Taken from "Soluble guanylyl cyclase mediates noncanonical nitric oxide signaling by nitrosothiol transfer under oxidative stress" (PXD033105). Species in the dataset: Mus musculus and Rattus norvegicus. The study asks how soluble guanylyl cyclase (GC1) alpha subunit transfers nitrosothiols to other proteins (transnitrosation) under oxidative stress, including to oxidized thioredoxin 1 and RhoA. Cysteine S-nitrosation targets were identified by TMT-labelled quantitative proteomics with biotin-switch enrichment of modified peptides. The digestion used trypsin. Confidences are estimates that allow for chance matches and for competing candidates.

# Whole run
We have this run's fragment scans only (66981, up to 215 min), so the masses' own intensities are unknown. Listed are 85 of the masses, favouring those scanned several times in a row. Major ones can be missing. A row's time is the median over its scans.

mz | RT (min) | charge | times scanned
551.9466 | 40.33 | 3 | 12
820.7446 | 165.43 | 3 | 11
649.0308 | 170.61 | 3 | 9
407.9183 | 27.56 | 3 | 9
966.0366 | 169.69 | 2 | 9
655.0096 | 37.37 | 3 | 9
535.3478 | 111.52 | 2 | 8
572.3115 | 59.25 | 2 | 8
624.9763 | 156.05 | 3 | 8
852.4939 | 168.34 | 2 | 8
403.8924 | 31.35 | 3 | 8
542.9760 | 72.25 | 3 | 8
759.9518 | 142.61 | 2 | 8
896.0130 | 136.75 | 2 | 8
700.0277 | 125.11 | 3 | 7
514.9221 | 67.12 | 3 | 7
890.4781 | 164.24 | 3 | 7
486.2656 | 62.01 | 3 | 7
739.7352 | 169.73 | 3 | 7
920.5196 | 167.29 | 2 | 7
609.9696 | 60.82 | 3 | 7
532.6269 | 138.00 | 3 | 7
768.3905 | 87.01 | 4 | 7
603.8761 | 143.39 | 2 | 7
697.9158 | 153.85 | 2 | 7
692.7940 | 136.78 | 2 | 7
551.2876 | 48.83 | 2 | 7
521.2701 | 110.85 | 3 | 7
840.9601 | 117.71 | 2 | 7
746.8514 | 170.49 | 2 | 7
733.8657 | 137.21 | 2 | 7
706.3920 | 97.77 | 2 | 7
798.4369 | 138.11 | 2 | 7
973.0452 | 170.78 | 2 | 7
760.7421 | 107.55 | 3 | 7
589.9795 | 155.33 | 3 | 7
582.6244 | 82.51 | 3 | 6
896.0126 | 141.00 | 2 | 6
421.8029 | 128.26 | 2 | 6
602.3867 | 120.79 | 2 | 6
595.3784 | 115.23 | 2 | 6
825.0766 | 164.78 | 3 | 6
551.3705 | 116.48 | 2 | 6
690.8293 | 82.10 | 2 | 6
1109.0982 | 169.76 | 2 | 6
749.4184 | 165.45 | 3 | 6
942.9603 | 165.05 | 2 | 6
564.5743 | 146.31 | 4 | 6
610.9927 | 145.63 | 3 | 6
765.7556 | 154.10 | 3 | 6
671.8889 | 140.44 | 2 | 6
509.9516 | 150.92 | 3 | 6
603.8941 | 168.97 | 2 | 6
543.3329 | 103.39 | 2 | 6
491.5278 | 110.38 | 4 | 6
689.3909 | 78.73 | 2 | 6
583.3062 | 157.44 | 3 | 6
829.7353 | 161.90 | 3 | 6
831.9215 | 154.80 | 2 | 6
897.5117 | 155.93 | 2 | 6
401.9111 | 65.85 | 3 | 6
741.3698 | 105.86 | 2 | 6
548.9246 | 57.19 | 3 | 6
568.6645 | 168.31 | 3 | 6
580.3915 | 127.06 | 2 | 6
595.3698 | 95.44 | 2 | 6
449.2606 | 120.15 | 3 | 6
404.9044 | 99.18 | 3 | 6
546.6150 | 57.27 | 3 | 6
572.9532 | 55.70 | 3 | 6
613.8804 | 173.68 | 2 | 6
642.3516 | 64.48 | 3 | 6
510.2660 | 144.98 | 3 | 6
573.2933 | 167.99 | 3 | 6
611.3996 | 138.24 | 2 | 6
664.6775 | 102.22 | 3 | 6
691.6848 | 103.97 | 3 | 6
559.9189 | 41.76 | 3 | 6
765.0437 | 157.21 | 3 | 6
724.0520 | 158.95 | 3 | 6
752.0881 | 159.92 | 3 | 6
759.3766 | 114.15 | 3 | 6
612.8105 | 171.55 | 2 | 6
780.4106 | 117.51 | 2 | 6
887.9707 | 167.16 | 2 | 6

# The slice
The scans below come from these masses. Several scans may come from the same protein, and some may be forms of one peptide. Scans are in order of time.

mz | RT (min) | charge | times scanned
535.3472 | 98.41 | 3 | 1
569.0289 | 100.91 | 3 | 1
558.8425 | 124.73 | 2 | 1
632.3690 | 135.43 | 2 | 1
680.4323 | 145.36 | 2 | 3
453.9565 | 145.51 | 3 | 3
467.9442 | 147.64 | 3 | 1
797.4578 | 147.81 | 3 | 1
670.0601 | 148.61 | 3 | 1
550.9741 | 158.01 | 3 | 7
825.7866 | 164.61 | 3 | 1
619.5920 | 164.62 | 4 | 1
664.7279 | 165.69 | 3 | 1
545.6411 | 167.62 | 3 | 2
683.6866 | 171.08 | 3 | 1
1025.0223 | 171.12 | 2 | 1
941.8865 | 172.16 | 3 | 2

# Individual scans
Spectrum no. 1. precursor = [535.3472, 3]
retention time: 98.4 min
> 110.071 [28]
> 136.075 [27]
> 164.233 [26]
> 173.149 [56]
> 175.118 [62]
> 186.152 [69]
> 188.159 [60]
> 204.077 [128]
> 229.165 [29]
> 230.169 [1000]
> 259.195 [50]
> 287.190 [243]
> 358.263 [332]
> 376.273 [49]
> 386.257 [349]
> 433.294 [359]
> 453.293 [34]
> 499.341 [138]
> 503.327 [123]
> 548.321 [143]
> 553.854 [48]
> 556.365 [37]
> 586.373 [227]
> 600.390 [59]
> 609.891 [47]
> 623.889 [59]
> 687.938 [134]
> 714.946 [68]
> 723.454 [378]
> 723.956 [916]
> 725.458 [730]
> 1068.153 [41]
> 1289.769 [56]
Assignment: (+229.16)-GVITVK(+229.16)DGK(+229.16)
P(correct): 99%
Protein: 60 kDa heat shock protein, mitochondrial (Hspd1, P63039, Rattus norvegicus)
Explained peaks: cleaved tag at 230.169 | a1 at 259.195 | b1 at 287.190 | a2 at 358.263 | y1 at 376.273 | b2 at 386.257 | y2 at 433.294 | y4++ at 453.293 | b3 at 499.341 | y3 at 548.321 | b7++ at 586.373 | b4 at 600.390 | y7++ at 609.891

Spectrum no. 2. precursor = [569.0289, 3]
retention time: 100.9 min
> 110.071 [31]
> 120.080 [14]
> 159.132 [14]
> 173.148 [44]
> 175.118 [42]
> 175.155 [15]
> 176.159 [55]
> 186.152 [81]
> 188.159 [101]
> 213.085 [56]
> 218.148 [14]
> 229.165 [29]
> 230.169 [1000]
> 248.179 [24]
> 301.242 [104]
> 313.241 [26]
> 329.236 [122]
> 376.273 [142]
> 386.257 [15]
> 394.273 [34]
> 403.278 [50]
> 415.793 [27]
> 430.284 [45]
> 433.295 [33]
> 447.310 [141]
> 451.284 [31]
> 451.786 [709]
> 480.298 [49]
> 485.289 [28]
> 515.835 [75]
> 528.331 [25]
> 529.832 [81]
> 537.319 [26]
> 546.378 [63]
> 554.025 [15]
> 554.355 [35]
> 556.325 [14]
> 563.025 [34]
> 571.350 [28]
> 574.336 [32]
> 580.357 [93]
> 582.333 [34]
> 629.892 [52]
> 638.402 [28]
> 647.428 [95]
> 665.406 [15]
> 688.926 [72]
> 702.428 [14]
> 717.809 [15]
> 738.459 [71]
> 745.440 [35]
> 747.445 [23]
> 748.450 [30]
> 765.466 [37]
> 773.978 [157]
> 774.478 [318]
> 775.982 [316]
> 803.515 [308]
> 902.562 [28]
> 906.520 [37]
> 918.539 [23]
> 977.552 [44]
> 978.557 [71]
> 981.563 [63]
Assignment: (+229.16)-VTK(+229.16)DGVTVAK(+229.16)
P(correct): 99%
Protein: 60 kDa heat shock protein, mitochondrial (Hspd1, P63039, Rattus norvegicus)
Explained peaks: cleaved tag at 230.169 | a1 at 301.242 | b1 at 329.236 | y1 at 376.273 | b3++ at 394.273 | b2 at 430.284 | y2 at 447.310 | b4++ at 451.786 | b5++ at 480.298 | b6++ at 529.832 | y3 at 546.378 | TK(+229.16)D-H2O internal at 556.325 | precursor-H2O+++ at 563.025 | b7-H2O++ at 571.350 | TK(+229.16)D internal at 574.336 | b7++ at 580.357 | b8++ at 629.892 | y8++ at 638.402 | y4 at 647.428 | b9++ at 665.406 | y9++ at 688.926 | y6 at 803.515 | b4 at 902.562 | y7 at 918.539

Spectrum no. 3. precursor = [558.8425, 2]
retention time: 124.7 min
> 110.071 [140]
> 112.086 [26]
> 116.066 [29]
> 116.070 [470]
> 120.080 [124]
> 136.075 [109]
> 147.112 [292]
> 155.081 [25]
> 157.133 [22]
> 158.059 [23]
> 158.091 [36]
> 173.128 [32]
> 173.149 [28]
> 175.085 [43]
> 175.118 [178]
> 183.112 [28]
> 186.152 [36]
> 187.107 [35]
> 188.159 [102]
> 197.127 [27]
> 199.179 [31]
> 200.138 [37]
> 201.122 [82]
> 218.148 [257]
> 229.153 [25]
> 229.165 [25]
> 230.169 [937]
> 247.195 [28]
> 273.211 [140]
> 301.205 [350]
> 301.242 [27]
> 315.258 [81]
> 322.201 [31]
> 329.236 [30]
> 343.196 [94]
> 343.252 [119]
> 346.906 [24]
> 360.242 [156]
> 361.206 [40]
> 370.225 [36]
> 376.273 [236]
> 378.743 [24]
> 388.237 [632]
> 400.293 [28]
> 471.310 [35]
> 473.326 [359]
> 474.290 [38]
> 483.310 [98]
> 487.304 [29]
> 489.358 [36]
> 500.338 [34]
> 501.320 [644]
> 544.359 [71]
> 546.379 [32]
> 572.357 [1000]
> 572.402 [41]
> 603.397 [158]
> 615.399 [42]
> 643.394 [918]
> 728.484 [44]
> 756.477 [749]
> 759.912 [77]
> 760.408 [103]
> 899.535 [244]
Assignment: unidentified

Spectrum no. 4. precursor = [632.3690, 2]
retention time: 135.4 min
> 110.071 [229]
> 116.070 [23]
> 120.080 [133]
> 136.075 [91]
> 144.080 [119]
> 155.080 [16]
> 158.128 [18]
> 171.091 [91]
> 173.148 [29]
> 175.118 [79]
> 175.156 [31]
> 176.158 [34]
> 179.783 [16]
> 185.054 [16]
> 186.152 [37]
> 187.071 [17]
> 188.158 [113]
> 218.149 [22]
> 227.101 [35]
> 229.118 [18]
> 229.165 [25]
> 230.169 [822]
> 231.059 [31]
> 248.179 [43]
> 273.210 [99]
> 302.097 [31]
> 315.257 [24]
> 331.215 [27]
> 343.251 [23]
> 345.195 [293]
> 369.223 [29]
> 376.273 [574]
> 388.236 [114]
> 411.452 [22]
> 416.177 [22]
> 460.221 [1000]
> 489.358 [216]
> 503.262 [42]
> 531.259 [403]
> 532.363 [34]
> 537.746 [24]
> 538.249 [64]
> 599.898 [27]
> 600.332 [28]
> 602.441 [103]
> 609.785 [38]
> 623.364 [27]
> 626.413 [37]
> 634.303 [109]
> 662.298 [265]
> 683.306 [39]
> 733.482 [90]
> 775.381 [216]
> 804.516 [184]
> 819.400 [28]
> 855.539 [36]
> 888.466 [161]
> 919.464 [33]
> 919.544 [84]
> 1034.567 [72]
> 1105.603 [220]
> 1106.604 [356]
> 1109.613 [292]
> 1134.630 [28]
Assignment: (+229.16)-DDAMLLK(+229.16)
P(correct): 99%
Protein: 60 kDa heat shock protein, mitochondrial (Hspd1, P63039, Rattus norvegicus) (or a close relative)
Explained peaks: DA internal at 187.071 | cleaved tag at 230.169 | b1 at 345.195 | y1 at 376.273 | b2 at 460.221 | y2 at 489.358 | a3 at 503.262 | b3 at 531.259 | y3 at 602.441 | precursor-H2O++ at 623.364 | a4 at 634.303 | b4 at 662.298 | y4 at 733.482 | b5 at 775.381 | y5 at 804.516 | b6 at 888.466 | y6 at 919.544

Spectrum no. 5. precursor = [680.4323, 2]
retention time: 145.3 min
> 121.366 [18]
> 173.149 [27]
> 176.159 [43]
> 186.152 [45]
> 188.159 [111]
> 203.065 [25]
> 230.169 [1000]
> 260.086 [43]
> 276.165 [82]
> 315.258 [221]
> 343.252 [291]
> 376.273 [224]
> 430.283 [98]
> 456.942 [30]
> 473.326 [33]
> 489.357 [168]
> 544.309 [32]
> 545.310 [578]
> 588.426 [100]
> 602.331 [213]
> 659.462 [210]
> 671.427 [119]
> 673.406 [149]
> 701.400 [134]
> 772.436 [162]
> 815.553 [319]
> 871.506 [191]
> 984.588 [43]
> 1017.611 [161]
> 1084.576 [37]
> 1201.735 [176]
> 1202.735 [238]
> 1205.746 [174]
Assignment: (+229.16)-LSDGVAVLK(+229.16)
P(correct): 99%
Protein: 60 kDa heat shock protein, mitochondrial (Hspd1, P63039, Rattus norvegicus)
Explained peaks: SD internal at 203.065 | cleaved tag at 230.169 | SDG internal at 260.086 | a1 at 315.258 | b1 at 343.252 | y1 at 376.273 | b2 at 430.283 | y2 at 489.357 | b3 at 545.310 | y3 at 588.426 | b4 at 602.331 | y4 at 659.462 | precursor-H2O++ at 671.427 | a5 at 673.406 | b5 at 701.400 | b6 at 772.436 | y6 at 815.553 | b7 at 871.506 | b8 at 984.588 | y8 at 1017.611

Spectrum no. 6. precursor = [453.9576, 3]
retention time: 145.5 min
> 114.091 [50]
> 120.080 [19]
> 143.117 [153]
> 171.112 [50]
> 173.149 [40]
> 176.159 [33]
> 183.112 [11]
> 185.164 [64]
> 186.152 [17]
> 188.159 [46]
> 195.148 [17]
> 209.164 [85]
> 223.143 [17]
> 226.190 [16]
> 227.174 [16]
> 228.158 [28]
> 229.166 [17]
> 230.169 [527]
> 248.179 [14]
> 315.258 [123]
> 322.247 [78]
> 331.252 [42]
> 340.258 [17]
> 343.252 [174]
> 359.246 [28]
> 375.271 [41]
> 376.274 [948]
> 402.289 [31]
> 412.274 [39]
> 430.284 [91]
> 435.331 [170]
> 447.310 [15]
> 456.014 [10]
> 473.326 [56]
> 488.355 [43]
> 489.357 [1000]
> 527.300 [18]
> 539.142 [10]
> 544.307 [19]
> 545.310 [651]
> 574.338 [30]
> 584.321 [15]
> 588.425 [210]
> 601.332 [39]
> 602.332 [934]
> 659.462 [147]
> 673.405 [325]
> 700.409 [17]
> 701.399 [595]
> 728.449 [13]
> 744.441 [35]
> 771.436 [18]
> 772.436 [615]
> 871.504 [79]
The same neutral mass as scan 5, in a different charge state and at about the same time. Recurring here: scan 5's b4, b5, b6, b7, y1, y2, y3 and y4.
Assignment: (+229.16)-LSDGVAVLK(+229.16)
P(correct): 99%
Protein: 60 kDa heat shock protein, mitochondrial (Hspd1, P63039, Rattus norvegicus)
Explained peaks: VA-CO internal at 143.117 | VA internal at 171.112 | cleaved tag at 230.169 | a1 at 315.258 | b1 at 343.252 | y1-NH3 at 359.246 | y1 at 376.274 | a2 at 402.289 | b2-H2O at 412.274 | b2 at 430.284 | y2 at 489.357 | b3-H2O at 527.300 | b3 at 545.310 | a4 at 574.338 | b4-H2O at 584.321 | y3 at 588.425 | b4 at 602.332 | y4 at 659.462 | a5 at 673.405 | b5 at 701.399 | a6 at 744.441 | b6 at 772.436 | b7 at 871.504

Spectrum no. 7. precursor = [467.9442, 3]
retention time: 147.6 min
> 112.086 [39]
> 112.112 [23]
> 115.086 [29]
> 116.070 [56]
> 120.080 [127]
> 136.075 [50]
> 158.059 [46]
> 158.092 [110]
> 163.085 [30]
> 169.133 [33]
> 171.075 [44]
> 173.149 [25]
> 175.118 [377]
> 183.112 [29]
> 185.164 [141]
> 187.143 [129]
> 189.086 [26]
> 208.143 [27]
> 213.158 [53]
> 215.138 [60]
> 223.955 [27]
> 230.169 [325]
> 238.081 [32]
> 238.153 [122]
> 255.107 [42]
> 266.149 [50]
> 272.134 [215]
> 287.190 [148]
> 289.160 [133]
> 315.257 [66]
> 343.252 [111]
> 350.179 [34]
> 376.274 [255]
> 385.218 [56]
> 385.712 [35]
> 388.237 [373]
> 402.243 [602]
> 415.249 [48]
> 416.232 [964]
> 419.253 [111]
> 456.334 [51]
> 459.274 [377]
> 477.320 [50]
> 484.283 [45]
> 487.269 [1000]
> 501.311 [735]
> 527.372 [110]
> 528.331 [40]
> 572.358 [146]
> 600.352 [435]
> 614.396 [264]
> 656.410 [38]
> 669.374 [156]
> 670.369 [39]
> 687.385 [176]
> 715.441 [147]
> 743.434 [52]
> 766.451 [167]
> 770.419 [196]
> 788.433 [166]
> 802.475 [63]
Assignment: (+229.16)-GEALSTLVLNR
P(correct): 99%
Protein: 60 kDa heat shock protein, mitochondrial (Hspd1, P63039, Rattus norvegicus)
Explained peaks: imm. R-NH3 at 112.086 | y1-NH3 at 158.092 | ST-H2O internal at 171.075 | y1 at 175.118 | LV-CO internal at 185.164 | TL-CO internal at 187.143 | ST internal at 189.086 | LV internal at 213.158 | TL internal at 215.138 | cleaved tag at 230.169 | y2-NH3 at 272.134 | b1 at 287.190 | y2 at 289.160 | y3-NH3 at 385.218 | a2 at 388.237 | y3 at 402.243 | b2 at 416.232 | a3 at 459.274 | y4-NH3 at 484.283 | b3 at 487.269 | y4 at 501.311 | a4 at 572.358 | b4 at 600.352 | y5 at 614.396 | b5-H2O at 669.374 | b5 at 687.385 | y6 at 715.441 | b6-H2O at 770.419 | b6 at 788.433 | y7 at 802.475

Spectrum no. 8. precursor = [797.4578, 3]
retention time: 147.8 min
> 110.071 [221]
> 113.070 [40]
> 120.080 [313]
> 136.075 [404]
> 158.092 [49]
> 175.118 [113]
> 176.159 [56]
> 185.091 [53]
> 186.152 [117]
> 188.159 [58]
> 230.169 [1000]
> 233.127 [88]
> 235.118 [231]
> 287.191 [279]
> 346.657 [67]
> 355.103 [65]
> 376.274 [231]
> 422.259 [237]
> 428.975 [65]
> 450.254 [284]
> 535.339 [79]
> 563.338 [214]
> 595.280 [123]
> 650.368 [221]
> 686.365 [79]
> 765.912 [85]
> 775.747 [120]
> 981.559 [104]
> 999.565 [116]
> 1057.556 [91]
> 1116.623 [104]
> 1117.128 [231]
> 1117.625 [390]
Assignment: (+229.16)-GYISPYFINTSK(+229.16)GQK(+229.16)
P(correct): 90%
Protein: 60 kDa heat shock protein, mitochondrial (Hspd1, P63039, Rattus norvegicus)
Explained peaks: imm. F at 120.080 | imm. Y at 136.075 | cleaved tag at 230.169 | b1 at 287.191 | y1 at 376.274 | a2 at 422.259 | b2 at 450.254 | a3 at 535.339 | b3 at 563.338 | b4 at 650.368 | b7 at 1057.556

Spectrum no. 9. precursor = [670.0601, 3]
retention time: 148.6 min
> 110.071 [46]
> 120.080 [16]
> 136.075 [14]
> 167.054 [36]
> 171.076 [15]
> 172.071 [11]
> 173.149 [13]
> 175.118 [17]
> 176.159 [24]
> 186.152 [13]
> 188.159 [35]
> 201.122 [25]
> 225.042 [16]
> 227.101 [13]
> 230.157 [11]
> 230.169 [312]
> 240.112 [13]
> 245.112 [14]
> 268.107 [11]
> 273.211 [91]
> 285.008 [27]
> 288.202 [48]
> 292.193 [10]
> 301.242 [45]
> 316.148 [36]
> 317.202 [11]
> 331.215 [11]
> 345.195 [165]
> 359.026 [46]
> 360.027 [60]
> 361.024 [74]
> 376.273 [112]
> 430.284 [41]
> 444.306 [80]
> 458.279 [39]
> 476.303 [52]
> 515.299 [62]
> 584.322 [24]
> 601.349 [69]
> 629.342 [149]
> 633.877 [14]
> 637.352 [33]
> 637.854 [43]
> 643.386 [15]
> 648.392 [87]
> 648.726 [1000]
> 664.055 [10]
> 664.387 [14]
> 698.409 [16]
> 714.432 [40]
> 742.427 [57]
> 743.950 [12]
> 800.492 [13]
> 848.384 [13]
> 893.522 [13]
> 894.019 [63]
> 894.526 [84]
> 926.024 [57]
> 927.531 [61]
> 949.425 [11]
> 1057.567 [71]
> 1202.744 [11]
Assignment: (+229.16)-DIGNIISDAM(+15.99)K(+229.16)K(+229.16)
P(correct): 99%
Protein: 60 kDa heat shock protein, mitochondrial (Hspd1, P63039, Rattus norvegicus)
Explained peaks: cleaved tag at 230.169 | ISD internal at 316.148 | a1 at 317.202 | b1 at 345.195 | y1 at 376.273 | a2 at 430.284 | y4-CH4SO++ at 444.306 | b2 at 458.279 | y4++ at 476.303 | b3 at 515.299 | a4 at 601.349 | b4 at 629.342 | y7++ at 633.877 | precursor-CH4SO+++ at 648.726 | precursor-H2O+++ at 664.055 | precursor-NH3+++ at 664.387 | a5 at 714.432 | b5 at 742.427 | b8 at 1057.567 | y7-CH4SO at 1202.744

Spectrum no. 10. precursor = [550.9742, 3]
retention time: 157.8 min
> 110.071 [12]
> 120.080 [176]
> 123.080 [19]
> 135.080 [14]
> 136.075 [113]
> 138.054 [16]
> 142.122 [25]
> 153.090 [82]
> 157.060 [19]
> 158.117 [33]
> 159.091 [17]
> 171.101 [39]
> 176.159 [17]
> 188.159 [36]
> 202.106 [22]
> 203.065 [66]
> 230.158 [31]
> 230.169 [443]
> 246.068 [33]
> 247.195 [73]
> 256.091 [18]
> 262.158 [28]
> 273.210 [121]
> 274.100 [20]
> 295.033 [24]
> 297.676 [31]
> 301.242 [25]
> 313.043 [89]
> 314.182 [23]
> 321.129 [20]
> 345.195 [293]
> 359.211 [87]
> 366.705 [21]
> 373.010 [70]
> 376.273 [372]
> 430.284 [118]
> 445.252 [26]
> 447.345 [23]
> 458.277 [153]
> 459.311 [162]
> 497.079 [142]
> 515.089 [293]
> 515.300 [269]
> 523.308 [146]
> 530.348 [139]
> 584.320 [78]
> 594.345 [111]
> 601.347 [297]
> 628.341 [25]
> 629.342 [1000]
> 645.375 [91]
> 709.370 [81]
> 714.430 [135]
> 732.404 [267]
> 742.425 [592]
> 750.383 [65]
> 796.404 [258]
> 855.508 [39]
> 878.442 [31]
Against scan 9, the neutral mass is about 357.26 Da lighter. Shared peaks include scan 9's b1, b2, b3, b4, b5 and y1. Moved by the same mass, divided by the ion's charge: scan 9's y4++ to 297.676 (y3++ here).
Assignment: (+229.16)-DIGNIISDAM(+15.99)K(+229.16)
P(correct): 99%
Protein: 60 kDa heat shock protein, mitochondrial (Hspd1, P63039, Rattus norvegicus)
Explained peaks: SD internal at 203.065 | y2-CH4SO++ at 230.158 | cleaved tag at 230.169 | SDA-H2O internal at 256.091 | y2++ at 262.158 | SDA internal at 274.100 | y3++ at 297.676 | b1 at 345.195 | y1 at 376.273 | a2 at 430.284 | b2 at 458.277 | y2-CH4SO at 459.311 | b3 at 515.300 | y2 at 523.308 | y3-CH4SO at 530.348 | y3 at 594.345 | a4 at 601.347 | b4 at 629.342 | y4-CH4SO at 645.375 | y4 at 709.370 | a5 at 714.430 | y5-CH4SO at 732.404 | b5 at 742.425 | y5 at 796.404 | b6 at 855.508

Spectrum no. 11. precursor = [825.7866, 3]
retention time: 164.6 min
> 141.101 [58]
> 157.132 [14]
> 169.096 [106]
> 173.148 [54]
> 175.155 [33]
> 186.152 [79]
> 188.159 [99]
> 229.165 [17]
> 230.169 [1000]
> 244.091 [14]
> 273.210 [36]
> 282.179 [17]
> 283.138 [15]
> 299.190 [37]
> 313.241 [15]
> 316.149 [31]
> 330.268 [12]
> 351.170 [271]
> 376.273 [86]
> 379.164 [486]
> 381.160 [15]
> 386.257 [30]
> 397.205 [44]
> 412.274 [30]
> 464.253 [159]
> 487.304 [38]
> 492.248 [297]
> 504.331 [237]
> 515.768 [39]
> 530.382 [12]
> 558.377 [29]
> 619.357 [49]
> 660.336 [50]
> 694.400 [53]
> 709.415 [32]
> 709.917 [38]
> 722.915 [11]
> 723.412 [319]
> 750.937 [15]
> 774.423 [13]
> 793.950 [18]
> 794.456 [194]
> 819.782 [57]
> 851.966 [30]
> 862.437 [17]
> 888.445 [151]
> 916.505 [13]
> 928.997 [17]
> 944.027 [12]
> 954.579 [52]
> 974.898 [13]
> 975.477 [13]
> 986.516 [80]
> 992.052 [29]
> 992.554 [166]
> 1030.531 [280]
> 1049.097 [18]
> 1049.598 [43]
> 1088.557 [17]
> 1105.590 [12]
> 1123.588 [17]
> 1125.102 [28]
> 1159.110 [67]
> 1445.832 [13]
Assignment: (+229.16)-C(+45.99)IPALDSLK(+229.16)PANEDQK(+229.16)
P(correct): 99%
Protein: 60 kDa heat shock protein, mitochondrial (Hspd1, P63039, Rattus norvegicus)
Explained peaks: PA-CO internal at 141.101 | PA internal at 169.096 | cleaved tag at 230.169 | NE internal at 244.091 | IPA internal at 282.179 | PAN internal at 283.138 | LDS internal at 316.149 | a1 at 351.170 | y1 at 376.273 | b1 at 379.164 | PALD internal at 397.205 | a2 at 464.253 | y2-NH3 at 487.304 | b2 at 492.248 | y2 at 504.331 | y7++ at 515.768 | SLK(+229.16) internal at 558.377 | y3 at 619.357 | b4 at 660.336 | y8++ at 694.400 | b9++ at 723.412 | y9++ at 750.937 | y10++ at 794.456 | precursor-H2O+++ at 819.782 | y11++ at 851.966 | y5 at 862.437 | b6 at 888.445 | b13++ at 928.997 | y13++ at 944.027 | b7 at 975.477 | b14++ at 986.516 | y14++ at 992.554 | y7 at 1030.531 | y15++ at 1049.097 | y15++ M+1 at 1049.598 | b8 at 1088.557

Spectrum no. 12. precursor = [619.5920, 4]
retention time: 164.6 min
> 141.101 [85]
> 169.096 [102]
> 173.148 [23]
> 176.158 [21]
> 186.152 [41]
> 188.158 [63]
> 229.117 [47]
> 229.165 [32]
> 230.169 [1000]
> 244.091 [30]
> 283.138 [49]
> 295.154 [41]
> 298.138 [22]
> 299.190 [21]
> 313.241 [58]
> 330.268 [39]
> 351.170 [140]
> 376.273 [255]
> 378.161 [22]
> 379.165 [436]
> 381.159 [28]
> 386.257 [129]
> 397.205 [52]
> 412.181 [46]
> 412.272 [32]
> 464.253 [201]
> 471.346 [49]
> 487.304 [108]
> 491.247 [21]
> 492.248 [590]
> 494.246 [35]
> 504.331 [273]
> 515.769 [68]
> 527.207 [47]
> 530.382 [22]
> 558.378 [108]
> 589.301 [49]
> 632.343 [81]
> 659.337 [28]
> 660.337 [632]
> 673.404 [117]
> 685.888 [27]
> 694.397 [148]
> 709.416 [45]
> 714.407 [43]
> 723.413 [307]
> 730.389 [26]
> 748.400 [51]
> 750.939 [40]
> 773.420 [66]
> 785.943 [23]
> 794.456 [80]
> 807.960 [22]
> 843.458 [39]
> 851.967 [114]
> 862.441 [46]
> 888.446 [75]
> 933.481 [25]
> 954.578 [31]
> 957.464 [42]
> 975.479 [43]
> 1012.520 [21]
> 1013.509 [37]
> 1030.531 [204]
The same neutral mass as scan 11, at another charge and at about the same time. Shared peaks include that scan's y2, y5, y7, y7++, y8++, y9++, y10++ and y11++.
Assignment: (+229.16)-C(+45.99)IPALDSLK(+229.16)PANEDQK(+229.16)
P(correct): 99%
Protein: 60 kDa heat shock protein, mitochondrial (Hspd1, P63039, Rattus norvegicus)
Explained peaks: PA-CO internal at 141.101 | PA internal at 169.096 | LD internal at 229.117 | cleaved tag at 230.169 | NE internal at 244.091 | PAN internal at 283.138 | a1 at 351.170 | y1 at 376.273 | b1 at 379.165 | PALD internal at 397.205 | PANE internal at 412.181 | a2 at 464.253 | LK(+229.16) internal at 471.346 | y2-NH3 at 487.304 | b2 at 492.248 | y2 at 504.331 | y7++ at 515.769 | PANED internal at 527.207 | SLK(+229.16) internal at 558.378 | b3 at 589.301 | a4 at 632.343 | b4 at 660.337 | DSLK(+229.16) internal at 673.404 | y8-NH3++ at 685.888 | y8++ at 694.397 | b9-H2O++ at 714.407 | b9++ at 723.413 | y4-H2O at 730.389 | y4 at 748.400 | y9++ at 750.939 | b5 at 773.420 | y10-NH3++ at 785.943 | y10++ at 794.456 | y11-NH3++ at 843.458 | y11++ at 851.967 | y5 at 862.441 | b6 at 888.446 | y6 at 933.481 | b7-H2O at 957.464 | b7 at 975.479 | y7-H2O at 1012.520 | y7-NH3 at 1013.509 | y7 at 1030.531

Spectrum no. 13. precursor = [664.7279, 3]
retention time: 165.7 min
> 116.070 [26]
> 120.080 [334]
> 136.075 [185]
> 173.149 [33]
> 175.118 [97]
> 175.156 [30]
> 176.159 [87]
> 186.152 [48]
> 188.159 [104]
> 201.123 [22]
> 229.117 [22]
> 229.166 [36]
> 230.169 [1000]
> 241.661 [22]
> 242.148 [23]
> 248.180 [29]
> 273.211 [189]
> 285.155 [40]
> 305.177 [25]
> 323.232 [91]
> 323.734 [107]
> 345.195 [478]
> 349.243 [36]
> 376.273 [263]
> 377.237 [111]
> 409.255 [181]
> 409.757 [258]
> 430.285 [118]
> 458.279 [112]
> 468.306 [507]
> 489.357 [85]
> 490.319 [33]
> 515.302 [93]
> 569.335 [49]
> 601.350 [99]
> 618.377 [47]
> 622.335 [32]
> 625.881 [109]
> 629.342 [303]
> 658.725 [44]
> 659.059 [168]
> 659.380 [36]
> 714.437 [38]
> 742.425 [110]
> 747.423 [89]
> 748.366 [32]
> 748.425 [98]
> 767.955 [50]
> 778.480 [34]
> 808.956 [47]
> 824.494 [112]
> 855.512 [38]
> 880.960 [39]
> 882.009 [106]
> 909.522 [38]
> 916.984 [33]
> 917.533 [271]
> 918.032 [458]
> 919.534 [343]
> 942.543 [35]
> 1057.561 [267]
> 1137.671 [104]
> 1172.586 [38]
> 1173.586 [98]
Against scan 9, this peptide measures about 16.00 Da lighter. Shared peaks include scan 9's b1, b2, b3, b4, b5, b8 and y1. Shifted by that mass, divided by the ion's charge: scan 9's y4++ to 468.306, y7++ to 625.881.
Assignment: (+229.16)-DIGNIISDAMK(+229.16)K(+229.16)
P(correct): 99%
Protein: 60 kDa heat shock protein, mitochondrial (Hspd1, P63039, Rattus norvegicus)
Explained peaks: cleaved tag at 230.169 | IGN internal at 285.155 | b1 at 345.195 | y1 at 376.273 | a2 at 430.285 | b2 at 458.279 | y4++ at 468.306 | b3 at 515.302 | y6++ at 569.335 | a4 at 601.350 | y7++ at 625.881 | b4 at 629.342 | precursor-H2O+++ at 658.725 | precursor-NH3+++ at 659.059 | b5 at 742.425 | y10++ at 767.955 | b11++ at 808.956 | y11++ at 824.494 | b6 at 855.512 | b7 at 942.543 | b8 at 1057.561 | y6 at 1137.671

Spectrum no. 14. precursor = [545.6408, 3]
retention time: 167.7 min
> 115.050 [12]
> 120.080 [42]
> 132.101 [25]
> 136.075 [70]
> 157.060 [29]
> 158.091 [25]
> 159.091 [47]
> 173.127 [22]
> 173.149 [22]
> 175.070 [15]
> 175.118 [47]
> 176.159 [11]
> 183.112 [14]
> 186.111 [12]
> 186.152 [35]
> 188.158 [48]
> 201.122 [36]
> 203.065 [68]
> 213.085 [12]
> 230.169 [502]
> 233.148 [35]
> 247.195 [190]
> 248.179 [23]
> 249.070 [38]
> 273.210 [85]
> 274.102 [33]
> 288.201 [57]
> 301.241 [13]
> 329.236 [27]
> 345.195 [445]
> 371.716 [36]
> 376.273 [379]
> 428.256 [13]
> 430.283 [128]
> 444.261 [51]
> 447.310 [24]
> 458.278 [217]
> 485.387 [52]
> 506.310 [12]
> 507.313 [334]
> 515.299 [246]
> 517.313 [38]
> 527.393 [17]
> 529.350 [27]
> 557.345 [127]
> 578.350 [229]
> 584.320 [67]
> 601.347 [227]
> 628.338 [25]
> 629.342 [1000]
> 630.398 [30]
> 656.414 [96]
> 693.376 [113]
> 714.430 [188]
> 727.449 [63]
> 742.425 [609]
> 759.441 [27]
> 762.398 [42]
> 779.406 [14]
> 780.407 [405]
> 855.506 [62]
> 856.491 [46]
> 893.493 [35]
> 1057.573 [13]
Against scan 10, the neutral mass is about 16.00 Da lighter. Shared peaks include scan 10's b1, b2, b3, b4, b5, b6 and y1. Shifted by that mass: scan 10's y2 to 507.313, y3 to 578.350, y4 to 693.376, y5 to 780.407.
Assignment: (+229.16)-DIGNIISDAMK(+229.16)
P(correct): 99%
Protein: 60 kDa heat shock protein, mitochondrial (Hspd1, P63039, Rattus norvegicus)
Explained peaks: IS-CO internal at 173.127 | SD-CO internal at 175.070 | IS-H2O internal at 183.112 | IS internal at 201.122 | SD internal at 203.065 | cleaved tag at 230.169 | SDA internal at 274.102 | b1 at 345.195 | y1 at 376.273 | a2 at 430.283 | b2 at 458.278 | y2 at 507.313 | b3 at 515.299 | y3 at 578.350 | a4 at 601.347 | b4 at 629.342 | y4 at 693.376 | a5 at 714.430 | b5 at 742.425 | y5-H2O at 762.398 | y5 at 780.407 | b6 at 855.506 | y6 at 893.493 | b8 at 1057.573

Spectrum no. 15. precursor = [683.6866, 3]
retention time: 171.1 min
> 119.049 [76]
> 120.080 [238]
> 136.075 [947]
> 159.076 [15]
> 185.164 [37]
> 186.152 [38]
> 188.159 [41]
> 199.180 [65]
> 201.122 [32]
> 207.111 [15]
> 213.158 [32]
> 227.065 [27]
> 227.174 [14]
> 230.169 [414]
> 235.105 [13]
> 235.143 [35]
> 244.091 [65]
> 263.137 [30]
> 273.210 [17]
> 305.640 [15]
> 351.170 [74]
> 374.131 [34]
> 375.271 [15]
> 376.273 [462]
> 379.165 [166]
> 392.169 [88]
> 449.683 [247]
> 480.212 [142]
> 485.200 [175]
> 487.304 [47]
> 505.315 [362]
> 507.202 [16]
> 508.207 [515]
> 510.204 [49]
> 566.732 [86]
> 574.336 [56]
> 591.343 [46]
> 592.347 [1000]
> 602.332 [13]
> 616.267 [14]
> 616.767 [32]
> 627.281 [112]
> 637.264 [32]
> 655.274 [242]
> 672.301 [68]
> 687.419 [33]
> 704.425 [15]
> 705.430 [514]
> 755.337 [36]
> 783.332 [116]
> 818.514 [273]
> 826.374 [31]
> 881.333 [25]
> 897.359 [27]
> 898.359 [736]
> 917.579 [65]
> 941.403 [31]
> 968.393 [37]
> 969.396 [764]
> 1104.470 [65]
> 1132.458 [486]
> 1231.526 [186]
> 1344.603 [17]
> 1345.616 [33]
Assignment: (+229.16)-C(+45.99)EFQDAYVLLSEK(+229.16)
P(correct): 90%
Protein: 60 kDa heat shock protein, mitochondrial (Hspd1, P63039, Rattus norvegicus)
Explained peaks: imm. F at 120.080 | imm. Y at 136.075 | VL-CO internal at 185.164 | LL-CO internal at 199.180 | LS internal at 201.122 | AY-CO internal at 207.111 | VL internal at 213.158 | LL internal at 227.174 | cleaved tag at 230.169 | AY internal at 235.105 | YV-CO internal at 235.143 | QD internal at 244.091 | YV internal at 263.137 | a1 at 351.170 | y1 at 376.273 | b1 at 379.165 | a2 at 480.212 | y2-H2O at 487.304 | y2 at 505.315 | b2 at 508.207 | y3-H2O at 574.336 | y3 at 592.347 | a3 at 627.281 | b3-H2O at 637.264 | b3 at 655.274 | y4-H2O at 687.419 | y4 at 705.430 | a4 at 755.337 | b4 at 783.332 | y5 at 818.514 | b5-NH3 at 881.333 | b5 at 898.359 | y6 at 917.579 | a6 at 941.403 | b6 at 969.396 | a7 at 1104.470 | b7 at 1132.458 | b8 at 1231.526 | b9 at 1344.603

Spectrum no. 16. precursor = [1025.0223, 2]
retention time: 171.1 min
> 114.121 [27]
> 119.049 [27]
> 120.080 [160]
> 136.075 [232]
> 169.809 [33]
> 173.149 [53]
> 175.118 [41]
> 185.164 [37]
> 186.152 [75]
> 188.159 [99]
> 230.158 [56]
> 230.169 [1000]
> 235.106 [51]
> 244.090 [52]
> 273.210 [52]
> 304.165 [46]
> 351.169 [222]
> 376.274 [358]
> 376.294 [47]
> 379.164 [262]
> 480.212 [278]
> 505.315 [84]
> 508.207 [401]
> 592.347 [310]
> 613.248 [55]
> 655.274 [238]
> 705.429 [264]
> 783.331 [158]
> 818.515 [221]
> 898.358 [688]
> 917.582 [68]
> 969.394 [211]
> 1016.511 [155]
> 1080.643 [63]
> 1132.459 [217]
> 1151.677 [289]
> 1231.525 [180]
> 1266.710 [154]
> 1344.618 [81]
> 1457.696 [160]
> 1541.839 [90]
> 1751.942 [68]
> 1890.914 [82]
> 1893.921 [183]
Same neutral mass as scan 15, in a different charge state and at about the same time. Recurring here: scan 15's b8, b9, y1, y2, y3, y4, y5 and y6.
Assignment: (+229.16)-C(+45.99)EFQDAYVLLSEK(+229.16)
P(correct): 99%
Protein: 60 kDa heat shock protein, mitochondrial (Hspd1, P63039, Rattus norvegicus)
Explained peaks: imm. F at 120.080 | imm. Y at 136.075 | cleaved tag at 230.169 | AY internal at 235.106 | QD internal at 244.090 | a1 at 351.169 | y1 at 376.274 | b1 at 379.164 | a2 at 480.212 | y2 at 505.315 | b2 at 508.207 | y3 at 592.347 | b3 at 655.274 | y4 at 705.429 | b4 at 783.331 | y5 at 818.515 | b5 at 898.358 | y6 at 917.582 | b6 at 969.394 | precursor-NH3++ at 1016.511 | y7 at 1080.643 | b7 at 1132.459 | y8 at 1151.677 | b8 at 1231.525 | y9 at 1266.710 | b9 at 1344.618 | b10 at 1457.696 | y11 at 1541.839

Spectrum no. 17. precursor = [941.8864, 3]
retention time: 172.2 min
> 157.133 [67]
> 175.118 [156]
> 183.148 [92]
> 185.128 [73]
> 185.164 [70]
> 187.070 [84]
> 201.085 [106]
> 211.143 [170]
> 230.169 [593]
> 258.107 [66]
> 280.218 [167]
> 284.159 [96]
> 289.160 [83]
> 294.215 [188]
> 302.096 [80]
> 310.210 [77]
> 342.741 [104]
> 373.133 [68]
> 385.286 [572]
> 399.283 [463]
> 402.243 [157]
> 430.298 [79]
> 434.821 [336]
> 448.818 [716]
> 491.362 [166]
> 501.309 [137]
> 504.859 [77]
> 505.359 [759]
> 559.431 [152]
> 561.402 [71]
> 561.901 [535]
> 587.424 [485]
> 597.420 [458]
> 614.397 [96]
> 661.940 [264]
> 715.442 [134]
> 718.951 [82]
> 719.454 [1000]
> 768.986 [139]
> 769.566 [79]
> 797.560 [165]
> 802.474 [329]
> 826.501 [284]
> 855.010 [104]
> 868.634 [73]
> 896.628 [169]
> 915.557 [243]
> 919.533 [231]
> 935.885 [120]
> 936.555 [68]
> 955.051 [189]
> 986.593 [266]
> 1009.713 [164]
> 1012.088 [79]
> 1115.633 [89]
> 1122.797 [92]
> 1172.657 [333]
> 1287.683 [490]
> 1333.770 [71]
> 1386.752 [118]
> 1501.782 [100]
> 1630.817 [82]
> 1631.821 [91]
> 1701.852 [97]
Relative to scan 7, the neutral mass is about 1421.83 Da heavier. Shared peaks include that scan's y1, y2, y3, y4, y5, y6 and y7.
Assignment: (+229.16)-K(+229.16)PLVIIAEDVDGEALSTLVLNR
P(correct): 99%
Protein: 60 kDa heat shock protein, mitochondrial (Hspd1, P63039, Rattus norvegicus)
Explained peaks: IA-CO internal at 157.133 | y1 at 175.118 | PL-CO internal at 183.148 | IA internal at 185.128 | GE internal at 187.070 | AE internal at 201.085 | PL internal at 211.143 | cleaved tag at 230.169 | GEA internal at 258.107 | y2 at 289.160 | b1++ at 294.215 | DGE internal at 302.096 | PLV internal at 310.210 | b2++ at 342.741 | DGEA internal at 373.133 | b3++ at 399.283 | y3 at 402.243 | b4++ at 448.818 | y4 at 501.309 | b5++ at 505.359 | a1 at 559.431 | b6++ at 561.901 | b1 at 587.424 | b7++ at 597.420 | y5 at 614.397 | b8++ at 661.940 | y6 at 715.442 | b9++ at 719.454 | b10++ at 768.986 | a3 at 769.566 | b3 at 797.560 | y7 at 802.474 | b11++ at 826.501 | b12++ at 855.010 | a4 at 868.634 | b4 at 896.628 | y8 at 915.557 | b13++ at 919.533 | precursor-H2O+++ at 935.885 | b14++ at 955.051 | y9 at 986.593 | b5 at 1009.713 | y10 at 1115.633 | b6 at 1122.797 | y11 at 1172.657 | y12 at 1287.683 | y13 at 1386.752 | y14 at 1501.782 | y15 at 1630.817 | y15 M+1 at 1631.821 | y16 at 1701.852

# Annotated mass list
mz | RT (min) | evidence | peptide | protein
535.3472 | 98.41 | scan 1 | (+229.16)-GVITVK(+229.16)DGK(+229.16) | Hspd1
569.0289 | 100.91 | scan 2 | (+229.16)-VTK(+229.16)DGVTVAK(+229.16) | Hspd1
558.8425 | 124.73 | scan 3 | unlabelled | -
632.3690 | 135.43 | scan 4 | (+229.16)-DDAMLLK(+229.16) | Hspd1 (or a close relative)
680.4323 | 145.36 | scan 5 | (+229.16)-LSDGVAVLK(+229.16) | Hspd1
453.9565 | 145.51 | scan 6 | (+229.16)-LSDGVAVLK(+229.16) | Hspd1
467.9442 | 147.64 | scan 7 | (+229.16)-GEALSTLVLNR | Hspd1
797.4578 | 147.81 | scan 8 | (+229.16)-GYISPYFINTSK(+229.16)GQK(+229.16) | Hspd1
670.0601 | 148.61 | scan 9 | (+229.16)-DIGNIISDAM(+15.99)K(+229.16)K(+229.16) | Hspd1
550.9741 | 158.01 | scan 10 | (+229.16)-DIGNIISDAM(+15.99)K(+229.16) | Hspd1
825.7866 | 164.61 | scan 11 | (+229.16)-C(+45.99)IPALDSLK(+229.16)PANEDQK(+229.16) | Hspd1
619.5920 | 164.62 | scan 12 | (+229.16)-C(+45.99)IPALDSLK(+229.16)PANEDQK(+229.16) | Hspd1
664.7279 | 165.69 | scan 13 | (+229.16)-DIGNIISDAMK(+229.16)K(+229.16) | Hspd1
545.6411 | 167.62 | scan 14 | (+229.16)-DIGNIISDAMK(+229.16) | Hspd1
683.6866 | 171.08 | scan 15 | (+229.16)-C(+45.99)EFQDAYVLLSEK(+229.16) | Hspd1
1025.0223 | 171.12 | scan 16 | (+229.16)-C(+45.99)EFQDAYVLLSEK(+229.16) | Hspd1
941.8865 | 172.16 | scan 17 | (+229.16)-K(+229.16)PLVIIAEDVDGEALSTLVLNR | Hspd1

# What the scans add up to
- Scans 1, 2, 4, 5, 6, 7, 8, 9, 10, 11, 12, 13, 14, 15, 16 and 17: 11 peptides of 60 kDa heat shock protein, mitochondrial (Hspd1, P63039, Rattus norvegicus). These scans cover residues 73-82, 181-192, 197-205, 222-249, 269-290, 353-359, 397-405 and 447-462 of its 573 residues. 1 of the peptides could also come from a close relative.